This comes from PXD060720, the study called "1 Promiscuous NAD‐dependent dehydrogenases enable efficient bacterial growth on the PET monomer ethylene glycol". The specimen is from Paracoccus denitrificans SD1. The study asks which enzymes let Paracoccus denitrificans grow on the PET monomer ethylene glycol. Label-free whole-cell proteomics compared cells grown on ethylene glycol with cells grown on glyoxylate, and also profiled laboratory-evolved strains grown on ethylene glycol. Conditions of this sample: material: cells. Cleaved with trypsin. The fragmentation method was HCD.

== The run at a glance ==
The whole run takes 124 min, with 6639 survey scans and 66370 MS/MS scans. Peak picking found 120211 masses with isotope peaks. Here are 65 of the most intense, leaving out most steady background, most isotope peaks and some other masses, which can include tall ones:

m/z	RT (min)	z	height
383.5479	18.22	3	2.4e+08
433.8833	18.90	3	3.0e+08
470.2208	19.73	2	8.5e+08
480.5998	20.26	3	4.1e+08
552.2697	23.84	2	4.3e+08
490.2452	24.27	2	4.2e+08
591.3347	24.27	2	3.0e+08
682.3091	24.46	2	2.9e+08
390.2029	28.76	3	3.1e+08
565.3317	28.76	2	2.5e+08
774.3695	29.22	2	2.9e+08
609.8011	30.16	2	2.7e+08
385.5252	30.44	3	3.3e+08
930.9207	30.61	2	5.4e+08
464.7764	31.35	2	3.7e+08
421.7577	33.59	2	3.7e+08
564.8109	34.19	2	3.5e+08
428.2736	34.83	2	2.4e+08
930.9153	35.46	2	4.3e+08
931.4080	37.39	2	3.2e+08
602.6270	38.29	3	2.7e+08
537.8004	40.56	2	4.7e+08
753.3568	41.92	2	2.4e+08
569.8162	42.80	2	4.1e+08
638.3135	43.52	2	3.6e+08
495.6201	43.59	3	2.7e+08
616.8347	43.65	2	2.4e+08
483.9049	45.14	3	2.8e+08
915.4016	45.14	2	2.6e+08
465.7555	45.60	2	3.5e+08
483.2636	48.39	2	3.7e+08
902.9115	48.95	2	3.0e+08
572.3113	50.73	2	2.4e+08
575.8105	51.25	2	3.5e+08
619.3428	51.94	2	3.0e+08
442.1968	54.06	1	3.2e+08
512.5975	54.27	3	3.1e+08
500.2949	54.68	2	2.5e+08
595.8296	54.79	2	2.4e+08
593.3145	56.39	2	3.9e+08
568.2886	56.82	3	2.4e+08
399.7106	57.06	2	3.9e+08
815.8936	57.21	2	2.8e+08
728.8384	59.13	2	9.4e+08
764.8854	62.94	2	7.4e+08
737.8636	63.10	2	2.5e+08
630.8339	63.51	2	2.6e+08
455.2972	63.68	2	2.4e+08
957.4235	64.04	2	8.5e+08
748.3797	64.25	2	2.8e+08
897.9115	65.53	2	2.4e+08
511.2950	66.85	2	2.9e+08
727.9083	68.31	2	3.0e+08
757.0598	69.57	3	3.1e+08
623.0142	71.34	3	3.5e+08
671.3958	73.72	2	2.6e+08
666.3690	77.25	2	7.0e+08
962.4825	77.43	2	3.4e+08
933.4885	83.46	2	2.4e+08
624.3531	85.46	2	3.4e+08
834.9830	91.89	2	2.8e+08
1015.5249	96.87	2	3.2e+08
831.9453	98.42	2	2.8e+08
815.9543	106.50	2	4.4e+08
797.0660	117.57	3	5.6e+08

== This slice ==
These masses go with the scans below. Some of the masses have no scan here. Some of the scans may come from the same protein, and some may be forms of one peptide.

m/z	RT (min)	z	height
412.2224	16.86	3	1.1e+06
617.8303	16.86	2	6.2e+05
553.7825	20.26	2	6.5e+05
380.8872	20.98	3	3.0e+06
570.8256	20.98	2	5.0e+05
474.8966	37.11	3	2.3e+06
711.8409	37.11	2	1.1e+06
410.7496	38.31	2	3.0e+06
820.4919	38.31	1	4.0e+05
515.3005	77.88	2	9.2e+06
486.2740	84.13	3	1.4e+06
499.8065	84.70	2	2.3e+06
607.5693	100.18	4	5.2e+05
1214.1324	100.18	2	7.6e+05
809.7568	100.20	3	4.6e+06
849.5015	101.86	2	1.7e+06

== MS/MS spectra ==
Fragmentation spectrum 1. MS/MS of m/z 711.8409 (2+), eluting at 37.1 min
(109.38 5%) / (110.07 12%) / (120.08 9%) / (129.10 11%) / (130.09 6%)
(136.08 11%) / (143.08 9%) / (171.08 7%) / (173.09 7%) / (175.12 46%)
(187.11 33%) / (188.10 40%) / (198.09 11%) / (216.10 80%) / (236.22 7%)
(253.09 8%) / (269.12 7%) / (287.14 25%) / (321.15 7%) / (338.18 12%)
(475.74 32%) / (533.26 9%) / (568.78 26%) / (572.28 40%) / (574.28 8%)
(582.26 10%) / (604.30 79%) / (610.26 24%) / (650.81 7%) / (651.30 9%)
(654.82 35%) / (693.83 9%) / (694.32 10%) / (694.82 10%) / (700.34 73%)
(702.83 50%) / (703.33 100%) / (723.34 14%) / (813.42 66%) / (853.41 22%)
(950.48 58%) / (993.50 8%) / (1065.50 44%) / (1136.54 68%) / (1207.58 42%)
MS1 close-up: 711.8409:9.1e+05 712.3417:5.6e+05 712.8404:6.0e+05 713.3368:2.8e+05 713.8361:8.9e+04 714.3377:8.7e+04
Annotation:
* 110.07 = Imm-H
* 120.08 = Imm-F
* 136.08 = Imm-Y
* 143.08 = internal AA
* 173.09 = internal TA
* 175.12 = y1
* 188.10 = a2
* 198.09 = b2-H2O
* 216.10 = b2
* 253.09 = internal DH
* 269.12 = b3-H2O
* 287.14 = b3
* 321.15 = y2-NH3
* 338.18 = y2
* 475.74 = y7^2
* 533.26 = y8^2
* 568.78 = y9^2
* 572.28 = y4
* 582.26 = a6
* 604.30 = y10^2
* 610.26 = b6
* 654.82 = y11^2
* 700.34 = y5
* 702.83 = p-H2O^2
* 703.33 = p-NH3^2
* 723.34 = b7
* 813.42 = y6
* 950.48 = y7
* 1065.50 = y8
* 1136.54 = y9
* 1207.58 = y10
Putative peptide: NTAADHLQSFYR, 99%
Source protein: Homoserine O-acetyltransferase (metAA, A1BAL9)

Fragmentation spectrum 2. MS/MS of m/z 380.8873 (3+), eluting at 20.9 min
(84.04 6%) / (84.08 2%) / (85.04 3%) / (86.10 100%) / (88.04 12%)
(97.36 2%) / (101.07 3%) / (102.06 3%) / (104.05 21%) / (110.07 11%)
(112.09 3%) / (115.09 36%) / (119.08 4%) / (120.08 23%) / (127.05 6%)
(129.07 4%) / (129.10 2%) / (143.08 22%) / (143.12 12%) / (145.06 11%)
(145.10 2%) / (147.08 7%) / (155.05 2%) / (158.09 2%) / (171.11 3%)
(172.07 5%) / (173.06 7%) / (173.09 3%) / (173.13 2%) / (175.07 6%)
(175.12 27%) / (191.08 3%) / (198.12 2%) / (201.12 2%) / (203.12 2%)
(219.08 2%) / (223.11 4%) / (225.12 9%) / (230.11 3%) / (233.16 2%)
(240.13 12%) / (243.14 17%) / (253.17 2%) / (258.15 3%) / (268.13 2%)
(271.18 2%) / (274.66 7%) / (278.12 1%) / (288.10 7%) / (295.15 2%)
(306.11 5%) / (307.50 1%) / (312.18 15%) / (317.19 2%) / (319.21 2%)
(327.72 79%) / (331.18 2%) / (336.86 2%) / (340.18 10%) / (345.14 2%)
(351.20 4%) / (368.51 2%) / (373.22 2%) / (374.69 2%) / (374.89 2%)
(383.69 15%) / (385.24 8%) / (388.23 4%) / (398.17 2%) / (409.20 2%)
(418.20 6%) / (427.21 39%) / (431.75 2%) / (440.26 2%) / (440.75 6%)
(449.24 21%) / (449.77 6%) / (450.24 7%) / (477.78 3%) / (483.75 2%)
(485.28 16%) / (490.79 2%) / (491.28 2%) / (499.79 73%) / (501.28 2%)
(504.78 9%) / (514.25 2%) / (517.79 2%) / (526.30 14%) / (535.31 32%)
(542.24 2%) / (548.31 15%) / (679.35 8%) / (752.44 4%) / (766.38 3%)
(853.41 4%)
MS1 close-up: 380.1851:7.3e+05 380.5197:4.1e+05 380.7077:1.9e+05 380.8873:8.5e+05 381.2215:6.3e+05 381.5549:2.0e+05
Annotation:
* 84.04 = Imm-Q-NH3
* 86.10 = Imm-L/I
* 88.04 = Imm-D
* 101.07 = Imm-Q
* 112.09 = Imm-R-NH3
* 115.09 = a2
* 143.08 = b2
* 145.10 = internal AT-CO
* 158.09 = y1-NH3
* 173.09 = internal AT
* 175.12 = y1
* 230.11 = internal TQ
* 271.18 = y4^2
* 319.21 = y5-NH3^2
* 327.72 = y5^2
* 345.14 = internal TQD
* 374.89 = p-H2O^3
* 385.24 = y6^2
* 440.26 = y7-H2O^2
* 440.75 = y7-NH3^2
* 490.79 = y8-H2O^2
* 491.28 = y8-H2O^2 M+1
* 499.79 = y8^2
* 526.30 = y9-H2O^2
* 535.31 = y9^2
* 752.44 = y6-NH3
Putative peptide: AATQDIRPLR, 99%
Source protein: Homoserine O-acetyltransferase (metAA, A1BAL9)
Probable co-eluting peptide: DGISSMVHHR, 3+, precursor 380.19. Ions: b2 173.06, y2 312.18, y3 449.24, y4 548.31, y5 679.35, y6 766.38, y7 853.41

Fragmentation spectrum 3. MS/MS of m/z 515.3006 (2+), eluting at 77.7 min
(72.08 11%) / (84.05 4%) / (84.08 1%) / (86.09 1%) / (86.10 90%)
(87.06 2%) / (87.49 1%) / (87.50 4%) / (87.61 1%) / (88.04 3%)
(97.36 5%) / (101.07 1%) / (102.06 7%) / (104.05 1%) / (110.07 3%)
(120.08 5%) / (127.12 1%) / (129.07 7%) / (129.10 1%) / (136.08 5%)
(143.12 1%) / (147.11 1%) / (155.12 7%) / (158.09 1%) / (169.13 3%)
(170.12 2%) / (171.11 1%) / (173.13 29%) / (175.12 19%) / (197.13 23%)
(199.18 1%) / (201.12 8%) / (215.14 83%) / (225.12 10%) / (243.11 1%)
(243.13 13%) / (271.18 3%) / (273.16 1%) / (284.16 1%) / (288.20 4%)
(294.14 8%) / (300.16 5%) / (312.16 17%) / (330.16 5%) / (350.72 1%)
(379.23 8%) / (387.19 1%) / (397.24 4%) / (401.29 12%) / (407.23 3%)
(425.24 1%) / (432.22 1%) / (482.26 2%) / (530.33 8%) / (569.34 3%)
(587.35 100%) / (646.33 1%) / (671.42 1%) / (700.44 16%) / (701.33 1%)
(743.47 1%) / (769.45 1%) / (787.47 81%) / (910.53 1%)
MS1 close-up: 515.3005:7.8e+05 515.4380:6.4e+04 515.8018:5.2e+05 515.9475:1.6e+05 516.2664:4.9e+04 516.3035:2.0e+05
Annotation:
* 84.05 = Imm-E-H2O
* 86.10 = Imm-L/I
* 102.06 = a1
* 143.12 = internal IG-CO
* 158.09 = y1-NH3
* 171.11 = internal IG
* 173.13 = internal IS-CO
* 175.12 = y1
* 201.12 = internal IS
* 215.14 = a2
* 225.12 = b2-H2O
* 243.13 = b2
* 271.18 = y2-NH3
* 288.20 = y2
* 300.16 = internal IGE
* 312.16 = b3-H2O
* 330.16 = b3
* 350.72 = y6^2
* 387.19 = internal SIGE
* 401.29 = y3
* 425.24 = b4-H2O
* 482.26 = b5-H2O
* 530.33 = y4
* 569.34 = y5-H2O
* 587.35 = y5
* 700.44 = y6
* 769.45 = y7-H2O
* 787.47 = y7
Putative peptide: EISIGELLR, 99%
Source protein: Transcriptional regulator, BadM/Rrf2 family (Pden_2812, A1B5V2)

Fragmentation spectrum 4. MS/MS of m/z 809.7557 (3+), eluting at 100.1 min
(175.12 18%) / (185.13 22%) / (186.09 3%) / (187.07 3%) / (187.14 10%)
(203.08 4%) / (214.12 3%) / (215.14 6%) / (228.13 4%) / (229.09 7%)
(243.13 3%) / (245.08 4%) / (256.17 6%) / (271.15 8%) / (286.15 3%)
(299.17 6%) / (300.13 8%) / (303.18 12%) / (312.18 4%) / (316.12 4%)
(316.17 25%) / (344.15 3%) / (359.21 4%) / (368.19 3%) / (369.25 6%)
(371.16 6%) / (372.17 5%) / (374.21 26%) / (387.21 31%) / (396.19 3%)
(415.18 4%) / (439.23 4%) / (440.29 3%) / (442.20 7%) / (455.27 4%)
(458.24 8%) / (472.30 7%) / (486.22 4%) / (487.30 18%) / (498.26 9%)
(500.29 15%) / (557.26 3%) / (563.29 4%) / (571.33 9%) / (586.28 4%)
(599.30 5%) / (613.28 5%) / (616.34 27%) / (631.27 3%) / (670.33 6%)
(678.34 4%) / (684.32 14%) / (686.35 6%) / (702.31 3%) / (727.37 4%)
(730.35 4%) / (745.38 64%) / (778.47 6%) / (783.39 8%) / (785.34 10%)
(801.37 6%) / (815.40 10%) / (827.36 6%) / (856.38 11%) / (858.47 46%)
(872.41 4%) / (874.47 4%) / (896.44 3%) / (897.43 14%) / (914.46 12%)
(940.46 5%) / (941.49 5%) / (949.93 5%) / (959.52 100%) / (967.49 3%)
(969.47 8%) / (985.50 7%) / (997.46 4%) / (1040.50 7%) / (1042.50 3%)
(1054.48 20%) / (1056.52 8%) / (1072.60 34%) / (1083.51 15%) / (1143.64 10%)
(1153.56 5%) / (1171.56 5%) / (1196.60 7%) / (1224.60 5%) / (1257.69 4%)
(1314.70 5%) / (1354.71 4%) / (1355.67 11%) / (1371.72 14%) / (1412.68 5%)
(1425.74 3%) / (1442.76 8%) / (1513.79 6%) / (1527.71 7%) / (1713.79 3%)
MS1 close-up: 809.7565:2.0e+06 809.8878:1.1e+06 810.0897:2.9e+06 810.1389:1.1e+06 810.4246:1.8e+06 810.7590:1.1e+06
Annotation:
* 175.12 = y1
* 185.13 = b2
* 186.09 = internal NA
* 187.07 = internal AD
* 187.14 = internal LT-CO
* 203.08 = internal MA
* 215.14 = internal LT
* 229.09 = internal GGN
* 243.13 = internal IE
* 245.08 = internal DE
* 256.17 = internal ALA
* 286.15 = y2-NH3
* 299.17 = internal NAL
* 300.13 = internal AGGN
* 303.18 = y2
* 316.12 = internal ADE
* 316.17 = b3
* 344.15 = internal DEV
* 359.21 = a4
* 374.21 = y3
* 387.21 = b4
* 415.18 = internal ADEV
* 472.30 = a5
* 487.30 = y4
* 500.29 = b5
* 571.33 = b6
* 616.34 = y5
* 686.35 = b7
* 727.37 = y6-H2O
* 745.38 = y6
* 815.40 = b8
* 858.47 = y7
* 914.46 = b9
* 959.52 = y8
* 967.49 = b10-H2O
* 985.50 = b10
* 1072.60 = y9
* 1143.64 = y10
* 1257.69 = y11
* 1314.70 = y12
* 1354.71 = y13-NH3
* 1355.67 = b15
* 1371.72 = y13
* 1425.74 = y14-NH3
* 1442.76 = y14
* 1513.79 = y15
Putative peptide: ALMALADEVAAGGNALTIEEIAQR, 99%
Source protein: Transcriptional regulator, BadM/Rrf2 family (Pden_2812, A1B5V2)
Probable co-eluting peptide: GTTSAHANSLGGVALNAWDSELWNVADWHR, 4+, precursor 809.64. Ions: y2 312.18, y3 498.26, y4 613.28, y5 684.32, y6 783.39, y7 897.43, b11 997.46, y8 1083.51, b13 1153.56, y9 1196.60, b14 1224.60, y12 1527.71, y13 1713.79

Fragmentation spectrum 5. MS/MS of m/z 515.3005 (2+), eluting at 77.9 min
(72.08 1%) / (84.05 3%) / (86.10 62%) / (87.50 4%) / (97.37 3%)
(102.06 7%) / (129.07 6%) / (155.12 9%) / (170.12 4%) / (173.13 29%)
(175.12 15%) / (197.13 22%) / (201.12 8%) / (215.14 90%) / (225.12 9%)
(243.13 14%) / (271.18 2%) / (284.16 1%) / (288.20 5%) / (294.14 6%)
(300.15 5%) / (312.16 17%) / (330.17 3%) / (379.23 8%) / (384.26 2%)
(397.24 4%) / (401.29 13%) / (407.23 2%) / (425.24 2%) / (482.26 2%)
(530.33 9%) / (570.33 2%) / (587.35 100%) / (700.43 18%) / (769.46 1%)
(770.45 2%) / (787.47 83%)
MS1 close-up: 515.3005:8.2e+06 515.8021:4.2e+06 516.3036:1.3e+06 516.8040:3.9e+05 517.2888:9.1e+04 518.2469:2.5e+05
The same precursor as scan 3 and at about the same time. Recurring here: that scan's b3, y1, y2, y3, y4, y5, y6 and y7.
Annotation:
* 84.05 = Imm-E-H2O
* 86.10 = Imm-L/I
* 102.06 = a1
* 173.13 = internal IS-CO
* 175.12 = y1
* 201.12 = internal IS
* 215.14 = a2
* 225.12 = b2-H2O
* 243.13 = b2
* 271.18 = y2-NH3
* 288.20 = y2
* 300.15 = internal IGE
* 312.16 = b3-H2O
* 330.17 = b3
* 384.26 = y3-NH3
* 401.29 = y3
* 425.24 = b4-H2O
* 482.26 = b5-H2O
* 530.33 = y4
* 570.33 = y5-NH3
* 587.35 = y5
* 700.43 = y6
* 769.46 = y7-H2O
* 770.45 = y7-NH3
* 787.47 = y7
Putative peptide: EISIGELLR, 99%
Source protein: Transcriptional regulator, BadM/Rrf2 family (Pden_2812, A1B5V2)

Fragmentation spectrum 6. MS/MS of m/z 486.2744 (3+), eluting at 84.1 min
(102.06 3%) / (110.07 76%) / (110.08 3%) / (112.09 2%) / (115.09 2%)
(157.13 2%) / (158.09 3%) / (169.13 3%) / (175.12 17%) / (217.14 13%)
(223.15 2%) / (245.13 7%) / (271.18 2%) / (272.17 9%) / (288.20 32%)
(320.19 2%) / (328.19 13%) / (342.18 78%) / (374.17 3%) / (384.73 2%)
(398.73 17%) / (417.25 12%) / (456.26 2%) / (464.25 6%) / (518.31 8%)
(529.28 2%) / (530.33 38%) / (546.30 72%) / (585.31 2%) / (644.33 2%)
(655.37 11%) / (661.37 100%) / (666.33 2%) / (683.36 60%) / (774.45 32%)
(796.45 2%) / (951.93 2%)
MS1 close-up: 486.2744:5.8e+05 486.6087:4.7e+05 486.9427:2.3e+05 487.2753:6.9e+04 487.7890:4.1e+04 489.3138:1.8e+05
Annotation:
* 102.06 = Imm-E
* 110.07 = Imm-H
* 112.09 = Imm-R-NH3
* 158.09 = y1-NH3
* 175.12 = y1
* 217.14 = internal IM-CO
* 245.13 = internal IM
* 271.18 = y2-NH3
* 288.20 = y2
* 342.18 = b5^2
* 374.17 = internal MLE
* 398.73 = b6^2
* 456.26 = y7^2
* 464.25 = b7^2
* 518.31 = a4
* 529.28 = b4-NH3
* 530.33 = y4
* 546.30 = b4
* 585.31 = b9^2
* 655.37 = a5
* 661.37 = y5
* 666.33 = b5-NH3
* 683.36 = b5
* 774.45 = y6
* 796.45 = b6
Putative peptide: RFLEHIMLELR, 99%
Source protein: Transcriptional regulator, BadM/Rrf2 family (Pden_2812, A1B5V2)

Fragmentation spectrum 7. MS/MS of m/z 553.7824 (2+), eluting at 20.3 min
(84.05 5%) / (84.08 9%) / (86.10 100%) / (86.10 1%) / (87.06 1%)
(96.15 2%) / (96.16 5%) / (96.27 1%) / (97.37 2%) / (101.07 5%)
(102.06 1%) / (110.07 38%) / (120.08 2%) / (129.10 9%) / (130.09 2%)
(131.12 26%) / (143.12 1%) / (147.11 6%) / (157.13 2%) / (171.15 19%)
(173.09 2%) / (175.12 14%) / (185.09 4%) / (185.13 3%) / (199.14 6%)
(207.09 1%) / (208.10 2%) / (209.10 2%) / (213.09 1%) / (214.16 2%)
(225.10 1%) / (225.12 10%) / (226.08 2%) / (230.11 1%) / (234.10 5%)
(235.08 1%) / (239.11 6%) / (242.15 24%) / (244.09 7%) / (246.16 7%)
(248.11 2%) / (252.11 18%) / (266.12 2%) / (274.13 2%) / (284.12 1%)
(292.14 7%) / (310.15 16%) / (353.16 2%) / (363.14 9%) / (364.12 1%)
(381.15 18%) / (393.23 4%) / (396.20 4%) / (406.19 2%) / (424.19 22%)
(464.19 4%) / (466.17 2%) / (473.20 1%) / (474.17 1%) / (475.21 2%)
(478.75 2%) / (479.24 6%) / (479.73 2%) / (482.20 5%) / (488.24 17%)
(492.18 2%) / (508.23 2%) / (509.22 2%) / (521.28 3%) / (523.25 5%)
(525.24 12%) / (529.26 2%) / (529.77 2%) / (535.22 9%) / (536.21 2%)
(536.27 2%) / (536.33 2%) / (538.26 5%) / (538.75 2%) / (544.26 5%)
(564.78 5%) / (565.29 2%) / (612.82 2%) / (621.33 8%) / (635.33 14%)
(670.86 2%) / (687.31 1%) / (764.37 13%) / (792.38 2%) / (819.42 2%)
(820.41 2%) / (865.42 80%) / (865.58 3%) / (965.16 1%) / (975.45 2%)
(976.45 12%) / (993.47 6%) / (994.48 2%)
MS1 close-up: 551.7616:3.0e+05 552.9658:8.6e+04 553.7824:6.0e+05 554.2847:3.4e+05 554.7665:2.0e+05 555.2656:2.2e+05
Annotation:
* 84.05 = Imm-E-H2O
* 86.10 = Imm-L/I
* 87.06 = Imm-N
* 101.07 = Imm-Q
* 102.06 = Imm-E
* 120.08 = Imm-F
* 175.12 = y1
* 214.16 = a2
* 225.12 = b2-NH3
* 226.08 = internal EN-H2O
* 230.11 = internal QT
* 242.15 = b2
* 244.09 = internal EN
* 246.16 = y2
* 393.23 = y3
* 473.20 = internal QTEN
* 488.24 = y8-H2O^2
* 521.28 = y4
* 635.33 = y5
* 764.37 = y6
* 865.42 = y7
* 975.45 = y8-H2O
* 976.45 = y8-NH3
* 993.47 = y8
Putative peptide: IQTENQFAR, 99%
Source protein: Homoserine O-acetyltransferase (metAA, A1BAL9)

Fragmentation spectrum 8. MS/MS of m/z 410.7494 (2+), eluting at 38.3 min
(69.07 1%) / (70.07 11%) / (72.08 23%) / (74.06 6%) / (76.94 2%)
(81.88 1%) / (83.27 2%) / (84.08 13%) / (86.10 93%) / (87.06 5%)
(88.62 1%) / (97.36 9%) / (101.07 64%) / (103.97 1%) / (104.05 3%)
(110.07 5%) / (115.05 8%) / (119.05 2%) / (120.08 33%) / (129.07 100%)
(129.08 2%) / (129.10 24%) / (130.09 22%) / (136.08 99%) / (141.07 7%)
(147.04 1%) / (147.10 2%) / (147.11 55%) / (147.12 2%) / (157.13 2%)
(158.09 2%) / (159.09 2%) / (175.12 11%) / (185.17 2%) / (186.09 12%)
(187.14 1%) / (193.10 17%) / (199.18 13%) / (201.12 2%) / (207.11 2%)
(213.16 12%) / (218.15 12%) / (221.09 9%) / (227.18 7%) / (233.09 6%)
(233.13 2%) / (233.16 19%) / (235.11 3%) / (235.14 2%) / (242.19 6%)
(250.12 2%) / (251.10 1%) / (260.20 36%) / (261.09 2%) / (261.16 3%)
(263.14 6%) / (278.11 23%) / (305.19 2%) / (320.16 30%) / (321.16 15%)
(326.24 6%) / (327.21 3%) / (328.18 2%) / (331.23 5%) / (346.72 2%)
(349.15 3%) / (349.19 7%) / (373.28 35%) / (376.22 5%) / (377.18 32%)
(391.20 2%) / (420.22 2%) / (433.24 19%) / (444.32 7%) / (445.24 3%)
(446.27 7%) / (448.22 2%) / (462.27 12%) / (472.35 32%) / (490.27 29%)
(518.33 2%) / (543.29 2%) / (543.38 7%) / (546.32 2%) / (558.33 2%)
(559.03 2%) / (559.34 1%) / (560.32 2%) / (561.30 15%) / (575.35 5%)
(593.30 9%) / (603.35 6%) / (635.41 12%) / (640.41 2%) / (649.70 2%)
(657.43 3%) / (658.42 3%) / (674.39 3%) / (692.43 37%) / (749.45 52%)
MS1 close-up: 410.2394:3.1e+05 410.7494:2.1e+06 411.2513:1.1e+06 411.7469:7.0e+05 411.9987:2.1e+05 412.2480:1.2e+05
Annotation:
* 72.08 = Imm-V
* 84.08 = Imm-K-NH3
* 86.10 = Imm-L/I
* 87.06 = internal GG-CO
* 101.07 = a2
* 115.05 = internal GG
* 129.07 = b2
* 129.10 = y1-H2O
* 130.09 = y1-NH3
* 136.08 = Imm-Y
* 147.11 = y1
* 158.09 = a3
* 185.17 = internal VL-CO
* 186.09 = b3
* 193.10 = internal GY-CO
* 199.18 = internal LI-CO
* 213.16 = internal VL
* 221.09 = internal GY
* 227.18 = internal LI
* 235.14 = internal YV-CO
* 242.19 = y2-H2O
* 260.20 = y2
* 263.14 = internal YV
* 278.11 = internal GGY
* 320.16 = internal GYV
* 321.16 = a4
* 326.24 = internal VLI
* 346.72 = y6^2
* 349.15 = b4
* 373.28 = y3
* 376.22 = internal YVL
* 377.18 = internal GGYV
* 420.22 = a5
* 433.24 = internal GYVL
* 448.22 = b5
* 472.35 = y4
* 543.29 = b6-H2O
* 561.30 = b6
* 635.41 = y5
* 674.39 = b7
* 692.43 = y6
* 749.45 = y7
Putative peptide: AGGYVLIK, 99%
Source protein: Transcriptional regulator, BadM/Rrf2 family (Pden_2812, A1B5V2)

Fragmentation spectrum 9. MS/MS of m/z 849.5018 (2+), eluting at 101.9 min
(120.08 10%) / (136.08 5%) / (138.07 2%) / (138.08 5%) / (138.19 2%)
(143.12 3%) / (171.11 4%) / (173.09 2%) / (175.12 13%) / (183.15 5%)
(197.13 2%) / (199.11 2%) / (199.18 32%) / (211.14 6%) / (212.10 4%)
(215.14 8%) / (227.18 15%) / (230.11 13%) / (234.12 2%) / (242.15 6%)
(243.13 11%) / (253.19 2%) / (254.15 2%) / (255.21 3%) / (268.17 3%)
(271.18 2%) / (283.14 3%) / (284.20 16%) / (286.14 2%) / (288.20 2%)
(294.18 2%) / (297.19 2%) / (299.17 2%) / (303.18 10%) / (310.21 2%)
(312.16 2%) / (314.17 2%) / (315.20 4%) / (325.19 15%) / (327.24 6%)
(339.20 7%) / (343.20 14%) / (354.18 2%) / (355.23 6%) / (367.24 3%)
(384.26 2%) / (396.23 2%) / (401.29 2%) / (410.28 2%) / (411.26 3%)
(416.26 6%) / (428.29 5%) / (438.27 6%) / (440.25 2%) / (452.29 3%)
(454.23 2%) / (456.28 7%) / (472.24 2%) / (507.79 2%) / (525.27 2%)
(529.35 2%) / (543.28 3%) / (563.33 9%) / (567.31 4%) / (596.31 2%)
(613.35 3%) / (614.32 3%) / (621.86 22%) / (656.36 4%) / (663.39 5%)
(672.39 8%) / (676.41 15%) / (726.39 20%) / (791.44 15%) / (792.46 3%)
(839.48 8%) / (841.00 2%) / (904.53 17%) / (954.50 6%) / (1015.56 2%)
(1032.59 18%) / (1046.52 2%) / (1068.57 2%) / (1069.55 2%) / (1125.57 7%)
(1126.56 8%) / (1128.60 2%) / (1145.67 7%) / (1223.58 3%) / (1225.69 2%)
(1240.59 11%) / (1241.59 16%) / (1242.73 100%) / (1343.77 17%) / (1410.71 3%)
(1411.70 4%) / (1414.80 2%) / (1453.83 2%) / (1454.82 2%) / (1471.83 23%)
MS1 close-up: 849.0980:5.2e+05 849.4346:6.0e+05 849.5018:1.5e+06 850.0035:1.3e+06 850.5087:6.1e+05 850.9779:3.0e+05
Annotation:
* 120.08 = Imm-F
* 143.12 = internal IG-CO
* 171.11 = internal IG
* 173.09 = internal AT
* 175.12 = y1
* 183.15 = internal PL-CO
* 199.11 = internal TP
* 199.18 = a2
* 211.14 = internal PL
* 212.10 = internal GAT-H2O
* 227.18 = b2
* 230.11 = internal GAT
* 242.15 = internal LQ
* 271.18 = y2-NH3
* 284.20 = b3
* 288.20 = y2
* 327.24 = a4
* 339.20 = internal PLQ
* 343.20 = internal IGAT
* 355.23 = b4
* 384.26 = y3-NH3
* 401.29 = y3
* 428.29 = a5
* 438.27 = b5-H2O
* 440.25 = internal TPLQ
* 452.29 = internal PLQI
* 456.28 = b5
* 507.79 = y8-H2O^2
* 529.35 = y4
* 567.31 = internal PLQID
* 613.35 = y10-NH3^2
* 621.86 = y10^2
* 663.39 = y11-H2O^2
* 672.39 = y11^2
* 676.41 = y5
* 791.44 = y6
* 904.53 = y7
* 1015.56 = y8-NH3
* 1032.59 = y8
* 1145.67 = y9
* 1225.69 = y10-NH3
* 1242.73 = y10
* 1343.77 = y11
* 1414.80 = y12
* 1471.83 = y13
Putative peptide: LIGATPLQIDFQLIR, 99%
Source protein: Homoserine O-acetyltransferase (metAA, A1BAL9)

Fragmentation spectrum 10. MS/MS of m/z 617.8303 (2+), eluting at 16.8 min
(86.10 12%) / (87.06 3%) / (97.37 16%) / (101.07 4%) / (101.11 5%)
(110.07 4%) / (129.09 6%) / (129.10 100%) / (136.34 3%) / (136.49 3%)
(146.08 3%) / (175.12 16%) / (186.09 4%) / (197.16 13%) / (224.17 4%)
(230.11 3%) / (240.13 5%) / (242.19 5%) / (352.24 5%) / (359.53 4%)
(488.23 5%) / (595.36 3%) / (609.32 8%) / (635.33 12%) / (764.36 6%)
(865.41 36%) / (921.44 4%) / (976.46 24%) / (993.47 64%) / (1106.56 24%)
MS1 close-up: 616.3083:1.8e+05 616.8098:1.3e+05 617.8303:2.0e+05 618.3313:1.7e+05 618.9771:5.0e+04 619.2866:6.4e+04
Compared with scan 7, this peptide measures about 128.10 Da heavier. Shared peaks include scan 7's y1, y5, y6, y7 and y8.
Annotation:
* 86.10 = Imm-L/I
* 87.06 = Imm-N
* 101.07 = Imm-Q
* 101.11 = a1
* 175.12 = y1
* 224.17 = b2-H2O
* 230.11 = internal QT
* 242.19 = b2
* 488.23 = y8-H2O^2
* 609.32 = p-NH3^2
* 635.33 = y5
* 764.36 = y6
* 865.41 = y7
* 976.46 = y8-NH3
* 993.47 = y8
* 1106.56 = y9
Putative peptide: KIQTENQFAR, 99%
Source protein: Homoserine O-acetyltransferase (metAA, A1BAL9)

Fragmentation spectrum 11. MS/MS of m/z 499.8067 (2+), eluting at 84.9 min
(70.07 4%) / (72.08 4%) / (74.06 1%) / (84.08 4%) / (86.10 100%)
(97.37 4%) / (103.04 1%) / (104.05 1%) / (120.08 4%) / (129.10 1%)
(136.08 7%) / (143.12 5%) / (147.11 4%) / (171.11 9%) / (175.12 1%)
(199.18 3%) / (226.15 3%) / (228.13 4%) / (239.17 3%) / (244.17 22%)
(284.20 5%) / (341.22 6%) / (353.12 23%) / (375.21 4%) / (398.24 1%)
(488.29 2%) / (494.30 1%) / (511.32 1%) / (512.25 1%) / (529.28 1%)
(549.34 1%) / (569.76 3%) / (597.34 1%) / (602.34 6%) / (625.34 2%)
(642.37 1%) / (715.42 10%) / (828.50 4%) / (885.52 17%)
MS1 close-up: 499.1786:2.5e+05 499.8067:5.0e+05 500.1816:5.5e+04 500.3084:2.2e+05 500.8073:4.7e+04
Annotation:
* 70.07 = Imm-P
* 84.08 = Imm-K-NH3
* 86.10 = Imm-L/I
* 104.05 = Imm-M
* 129.10 = y1-H2O
* 143.12 = a2
* 147.11 = y1
* 171.11 = b2
* 226.15 = y2-H2O
* 228.13 = internal LN
* 244.17 = y2
* 284.20 = b3
* 341.22 = internal LLN
* 375.21 = y3
* 398.24 = internal GLLN
* 488.29 = y4
* 494.30 = b5-NH3
* 511.32 = b5
* 602.34 = y5
* 715.42 = y6
* 828.50 = y7
* 885.52 = y8
Putative peptide: IGLLNLMPK, 99%
Source protein: Homoserine O-acetyltransferase (metAA, A1BAL9)

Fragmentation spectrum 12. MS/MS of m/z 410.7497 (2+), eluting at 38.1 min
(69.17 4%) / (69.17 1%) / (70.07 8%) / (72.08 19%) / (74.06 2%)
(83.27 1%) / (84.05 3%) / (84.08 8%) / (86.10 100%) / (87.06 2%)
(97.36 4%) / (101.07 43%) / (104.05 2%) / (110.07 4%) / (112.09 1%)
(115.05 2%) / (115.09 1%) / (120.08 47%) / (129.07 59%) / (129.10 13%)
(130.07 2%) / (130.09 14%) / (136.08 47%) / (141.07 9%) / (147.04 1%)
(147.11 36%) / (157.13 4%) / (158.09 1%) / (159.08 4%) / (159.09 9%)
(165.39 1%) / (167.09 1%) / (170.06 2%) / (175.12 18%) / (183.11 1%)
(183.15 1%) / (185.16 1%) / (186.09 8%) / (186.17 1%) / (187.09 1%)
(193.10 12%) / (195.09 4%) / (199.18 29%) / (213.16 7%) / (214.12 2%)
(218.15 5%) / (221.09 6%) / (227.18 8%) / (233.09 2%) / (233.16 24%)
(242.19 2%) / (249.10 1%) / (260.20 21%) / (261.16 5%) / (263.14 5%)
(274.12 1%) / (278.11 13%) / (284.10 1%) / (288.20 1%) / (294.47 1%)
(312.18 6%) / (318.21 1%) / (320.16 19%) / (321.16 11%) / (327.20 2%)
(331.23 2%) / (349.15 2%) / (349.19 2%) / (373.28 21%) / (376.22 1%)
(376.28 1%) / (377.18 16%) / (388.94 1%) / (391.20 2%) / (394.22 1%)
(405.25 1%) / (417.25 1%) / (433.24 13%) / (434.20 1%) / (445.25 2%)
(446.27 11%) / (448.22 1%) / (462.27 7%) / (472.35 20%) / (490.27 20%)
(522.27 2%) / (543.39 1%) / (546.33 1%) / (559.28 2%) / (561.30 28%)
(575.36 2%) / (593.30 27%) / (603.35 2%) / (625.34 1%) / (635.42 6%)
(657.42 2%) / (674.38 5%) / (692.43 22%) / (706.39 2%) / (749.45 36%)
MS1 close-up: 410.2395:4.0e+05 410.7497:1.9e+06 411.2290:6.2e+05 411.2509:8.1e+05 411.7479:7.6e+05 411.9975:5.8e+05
Same precursor as scan 8 and at about the same time. Recurring here: that scan's b7, y1, y2, y3, y4, y5, y6 and y7.
Annotation:
* 72.08 = Imm-V
* 84.08 = Imm-K-NH3
* 86.10 = Imm-L/I
* 87.06 = internal GG-CO
* 101.07 = a2
* 115.05 = internal GG
* 129.07 = b2
* 129.10 = y1-H2O
* 130.09 = y1-NH3
* 136.08 = Imm-Y
* 147.11 = y1
* 158.09 = a3
* 185.16 = internal VL-CO
* 186.09 = b3
* 193.10 = internal GY-CO
* 199.18 = internal LI-CO
* 213.16 = internal VL
* 221.09 = internal GY
* 227.18 = internal LI
* 242.19 = y2-H2O
* 260.20 = y2
* 263.14 = internal YV
* 278.11 = internal GGY
* 318.21 = y5^2
* 320.16 = internal GYV
* 321.16 = a4
* 349.15 = b4
* 373.28 = y3
* 376.22 = internal YVL
* 377.18 = internal GGYV
* 433.24 = internal GYVL
* 448.22 = b5
* 472.35 = y4
* 561.30 = b6
* 635.42 = y5
* 674.38 = b7
* 692.43 = y6
* 749.45 = y7
Putative peptide: AGGYVLIK, 99%
Source protein: Transcriptional regulator, BadM/Rrf2 family (Pden_2812, A1B5V2)

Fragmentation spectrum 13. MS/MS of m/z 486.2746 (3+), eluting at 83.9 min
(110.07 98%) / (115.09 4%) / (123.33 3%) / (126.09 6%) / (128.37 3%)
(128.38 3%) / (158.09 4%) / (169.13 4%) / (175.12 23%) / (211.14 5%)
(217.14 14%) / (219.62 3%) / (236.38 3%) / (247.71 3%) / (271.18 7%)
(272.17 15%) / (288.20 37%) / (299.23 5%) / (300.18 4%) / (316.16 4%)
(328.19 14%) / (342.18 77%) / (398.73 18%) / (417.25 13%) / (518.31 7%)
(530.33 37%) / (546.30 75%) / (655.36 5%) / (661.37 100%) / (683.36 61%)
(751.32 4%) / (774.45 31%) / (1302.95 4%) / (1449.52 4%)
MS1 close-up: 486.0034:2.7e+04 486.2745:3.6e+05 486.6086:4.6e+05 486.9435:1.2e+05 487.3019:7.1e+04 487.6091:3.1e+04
Same precursor as scan 6 and at about the same time. Recurring here: that scan's b5, b5^2, b6^2, y1, y2, y4, y5 and y6.
Annotation:
* 110.07 = Imm-H
* 158.09 = y1-NH3
* 175.12 = y1
* 271.18 = y2-NH3
* 288.20 = y2
* 342.18 = b5^2
* 398.73 = b6^2
* 417.25 = y3
* 518.31 = a4
* 530.33 = y4
* 546.30 = b4
* 655.36 = a5
* 661.37 = y5
* 683.36 = b5
* 774.45 = y6
Putative peptide: RFLEHIMLELR, 99%
Source protein: Transcriptional regulator, BadM/Rrf2 family (Pden_2812, A1B5V2)

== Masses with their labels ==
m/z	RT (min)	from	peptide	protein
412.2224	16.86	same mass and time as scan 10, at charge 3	KIQTENQFAR	metAA
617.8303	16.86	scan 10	KIQTENQFAR	metAA
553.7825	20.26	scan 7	IQTENQFAR	metAA
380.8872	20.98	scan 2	AATQDIRPLR	metAA
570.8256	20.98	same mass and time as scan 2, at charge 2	AATQDIRPLR	metAA
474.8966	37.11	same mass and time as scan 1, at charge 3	NTAADHLQSFYR	metAA
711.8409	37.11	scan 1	NTAADHLQSFYR	metAA
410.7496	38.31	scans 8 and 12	AGGYVLIK	Transcriptional regulator, BadM/Rrf2 family (A1B5V2)
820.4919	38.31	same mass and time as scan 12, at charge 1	AGGYVLIK	Transcriptional regulator, BadM/Rrf2 family (A1B5V2)
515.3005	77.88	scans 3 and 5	EISIGELLR	Transcriptional regulator, BadM/Rrf2 family (A1B5V2)
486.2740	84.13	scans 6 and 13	RFLEHIMLELR	Transcriptional regulator, BadM/Rrf2 family (A1B5V2)
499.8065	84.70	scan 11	IGLLNLMPK	metAA
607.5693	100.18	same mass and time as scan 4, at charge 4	ALMALADEVAAGGNALTIEEIAQR	Transcriptional regulator, BadM/Rrf2 family (A1B5V2)
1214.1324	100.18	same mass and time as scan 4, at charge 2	ALMALADEVAAGGNALTIEEIAQR	Transcriptional regulator, BadM/Rrf2 family (A1B5V2)
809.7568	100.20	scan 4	ALMALADEVAAGGNALTIEEIAQR	Transcriptional regulator, BadM/Rrf2 family (A1B5V2)
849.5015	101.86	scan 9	LIGATPLQIDFQLIR	metAA

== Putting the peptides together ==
- Scans 1, 2, 7, 9, 10 and 11: 6 peptides of Homoserine O-acetyltransferase (metAA, A1BAL9). These scans cover residues 28-71 and 79-90 of its 308 residues.
- Scans 3, 4, 5, 6, 8, 12 and 13: 4 peptides of Transcriptional regulator, BadM/Rrf2 family (Pden_2812, A1B5V2). These scans cover residues 23-46, 52-62, 74-81 and 85-93 of its 159 residues.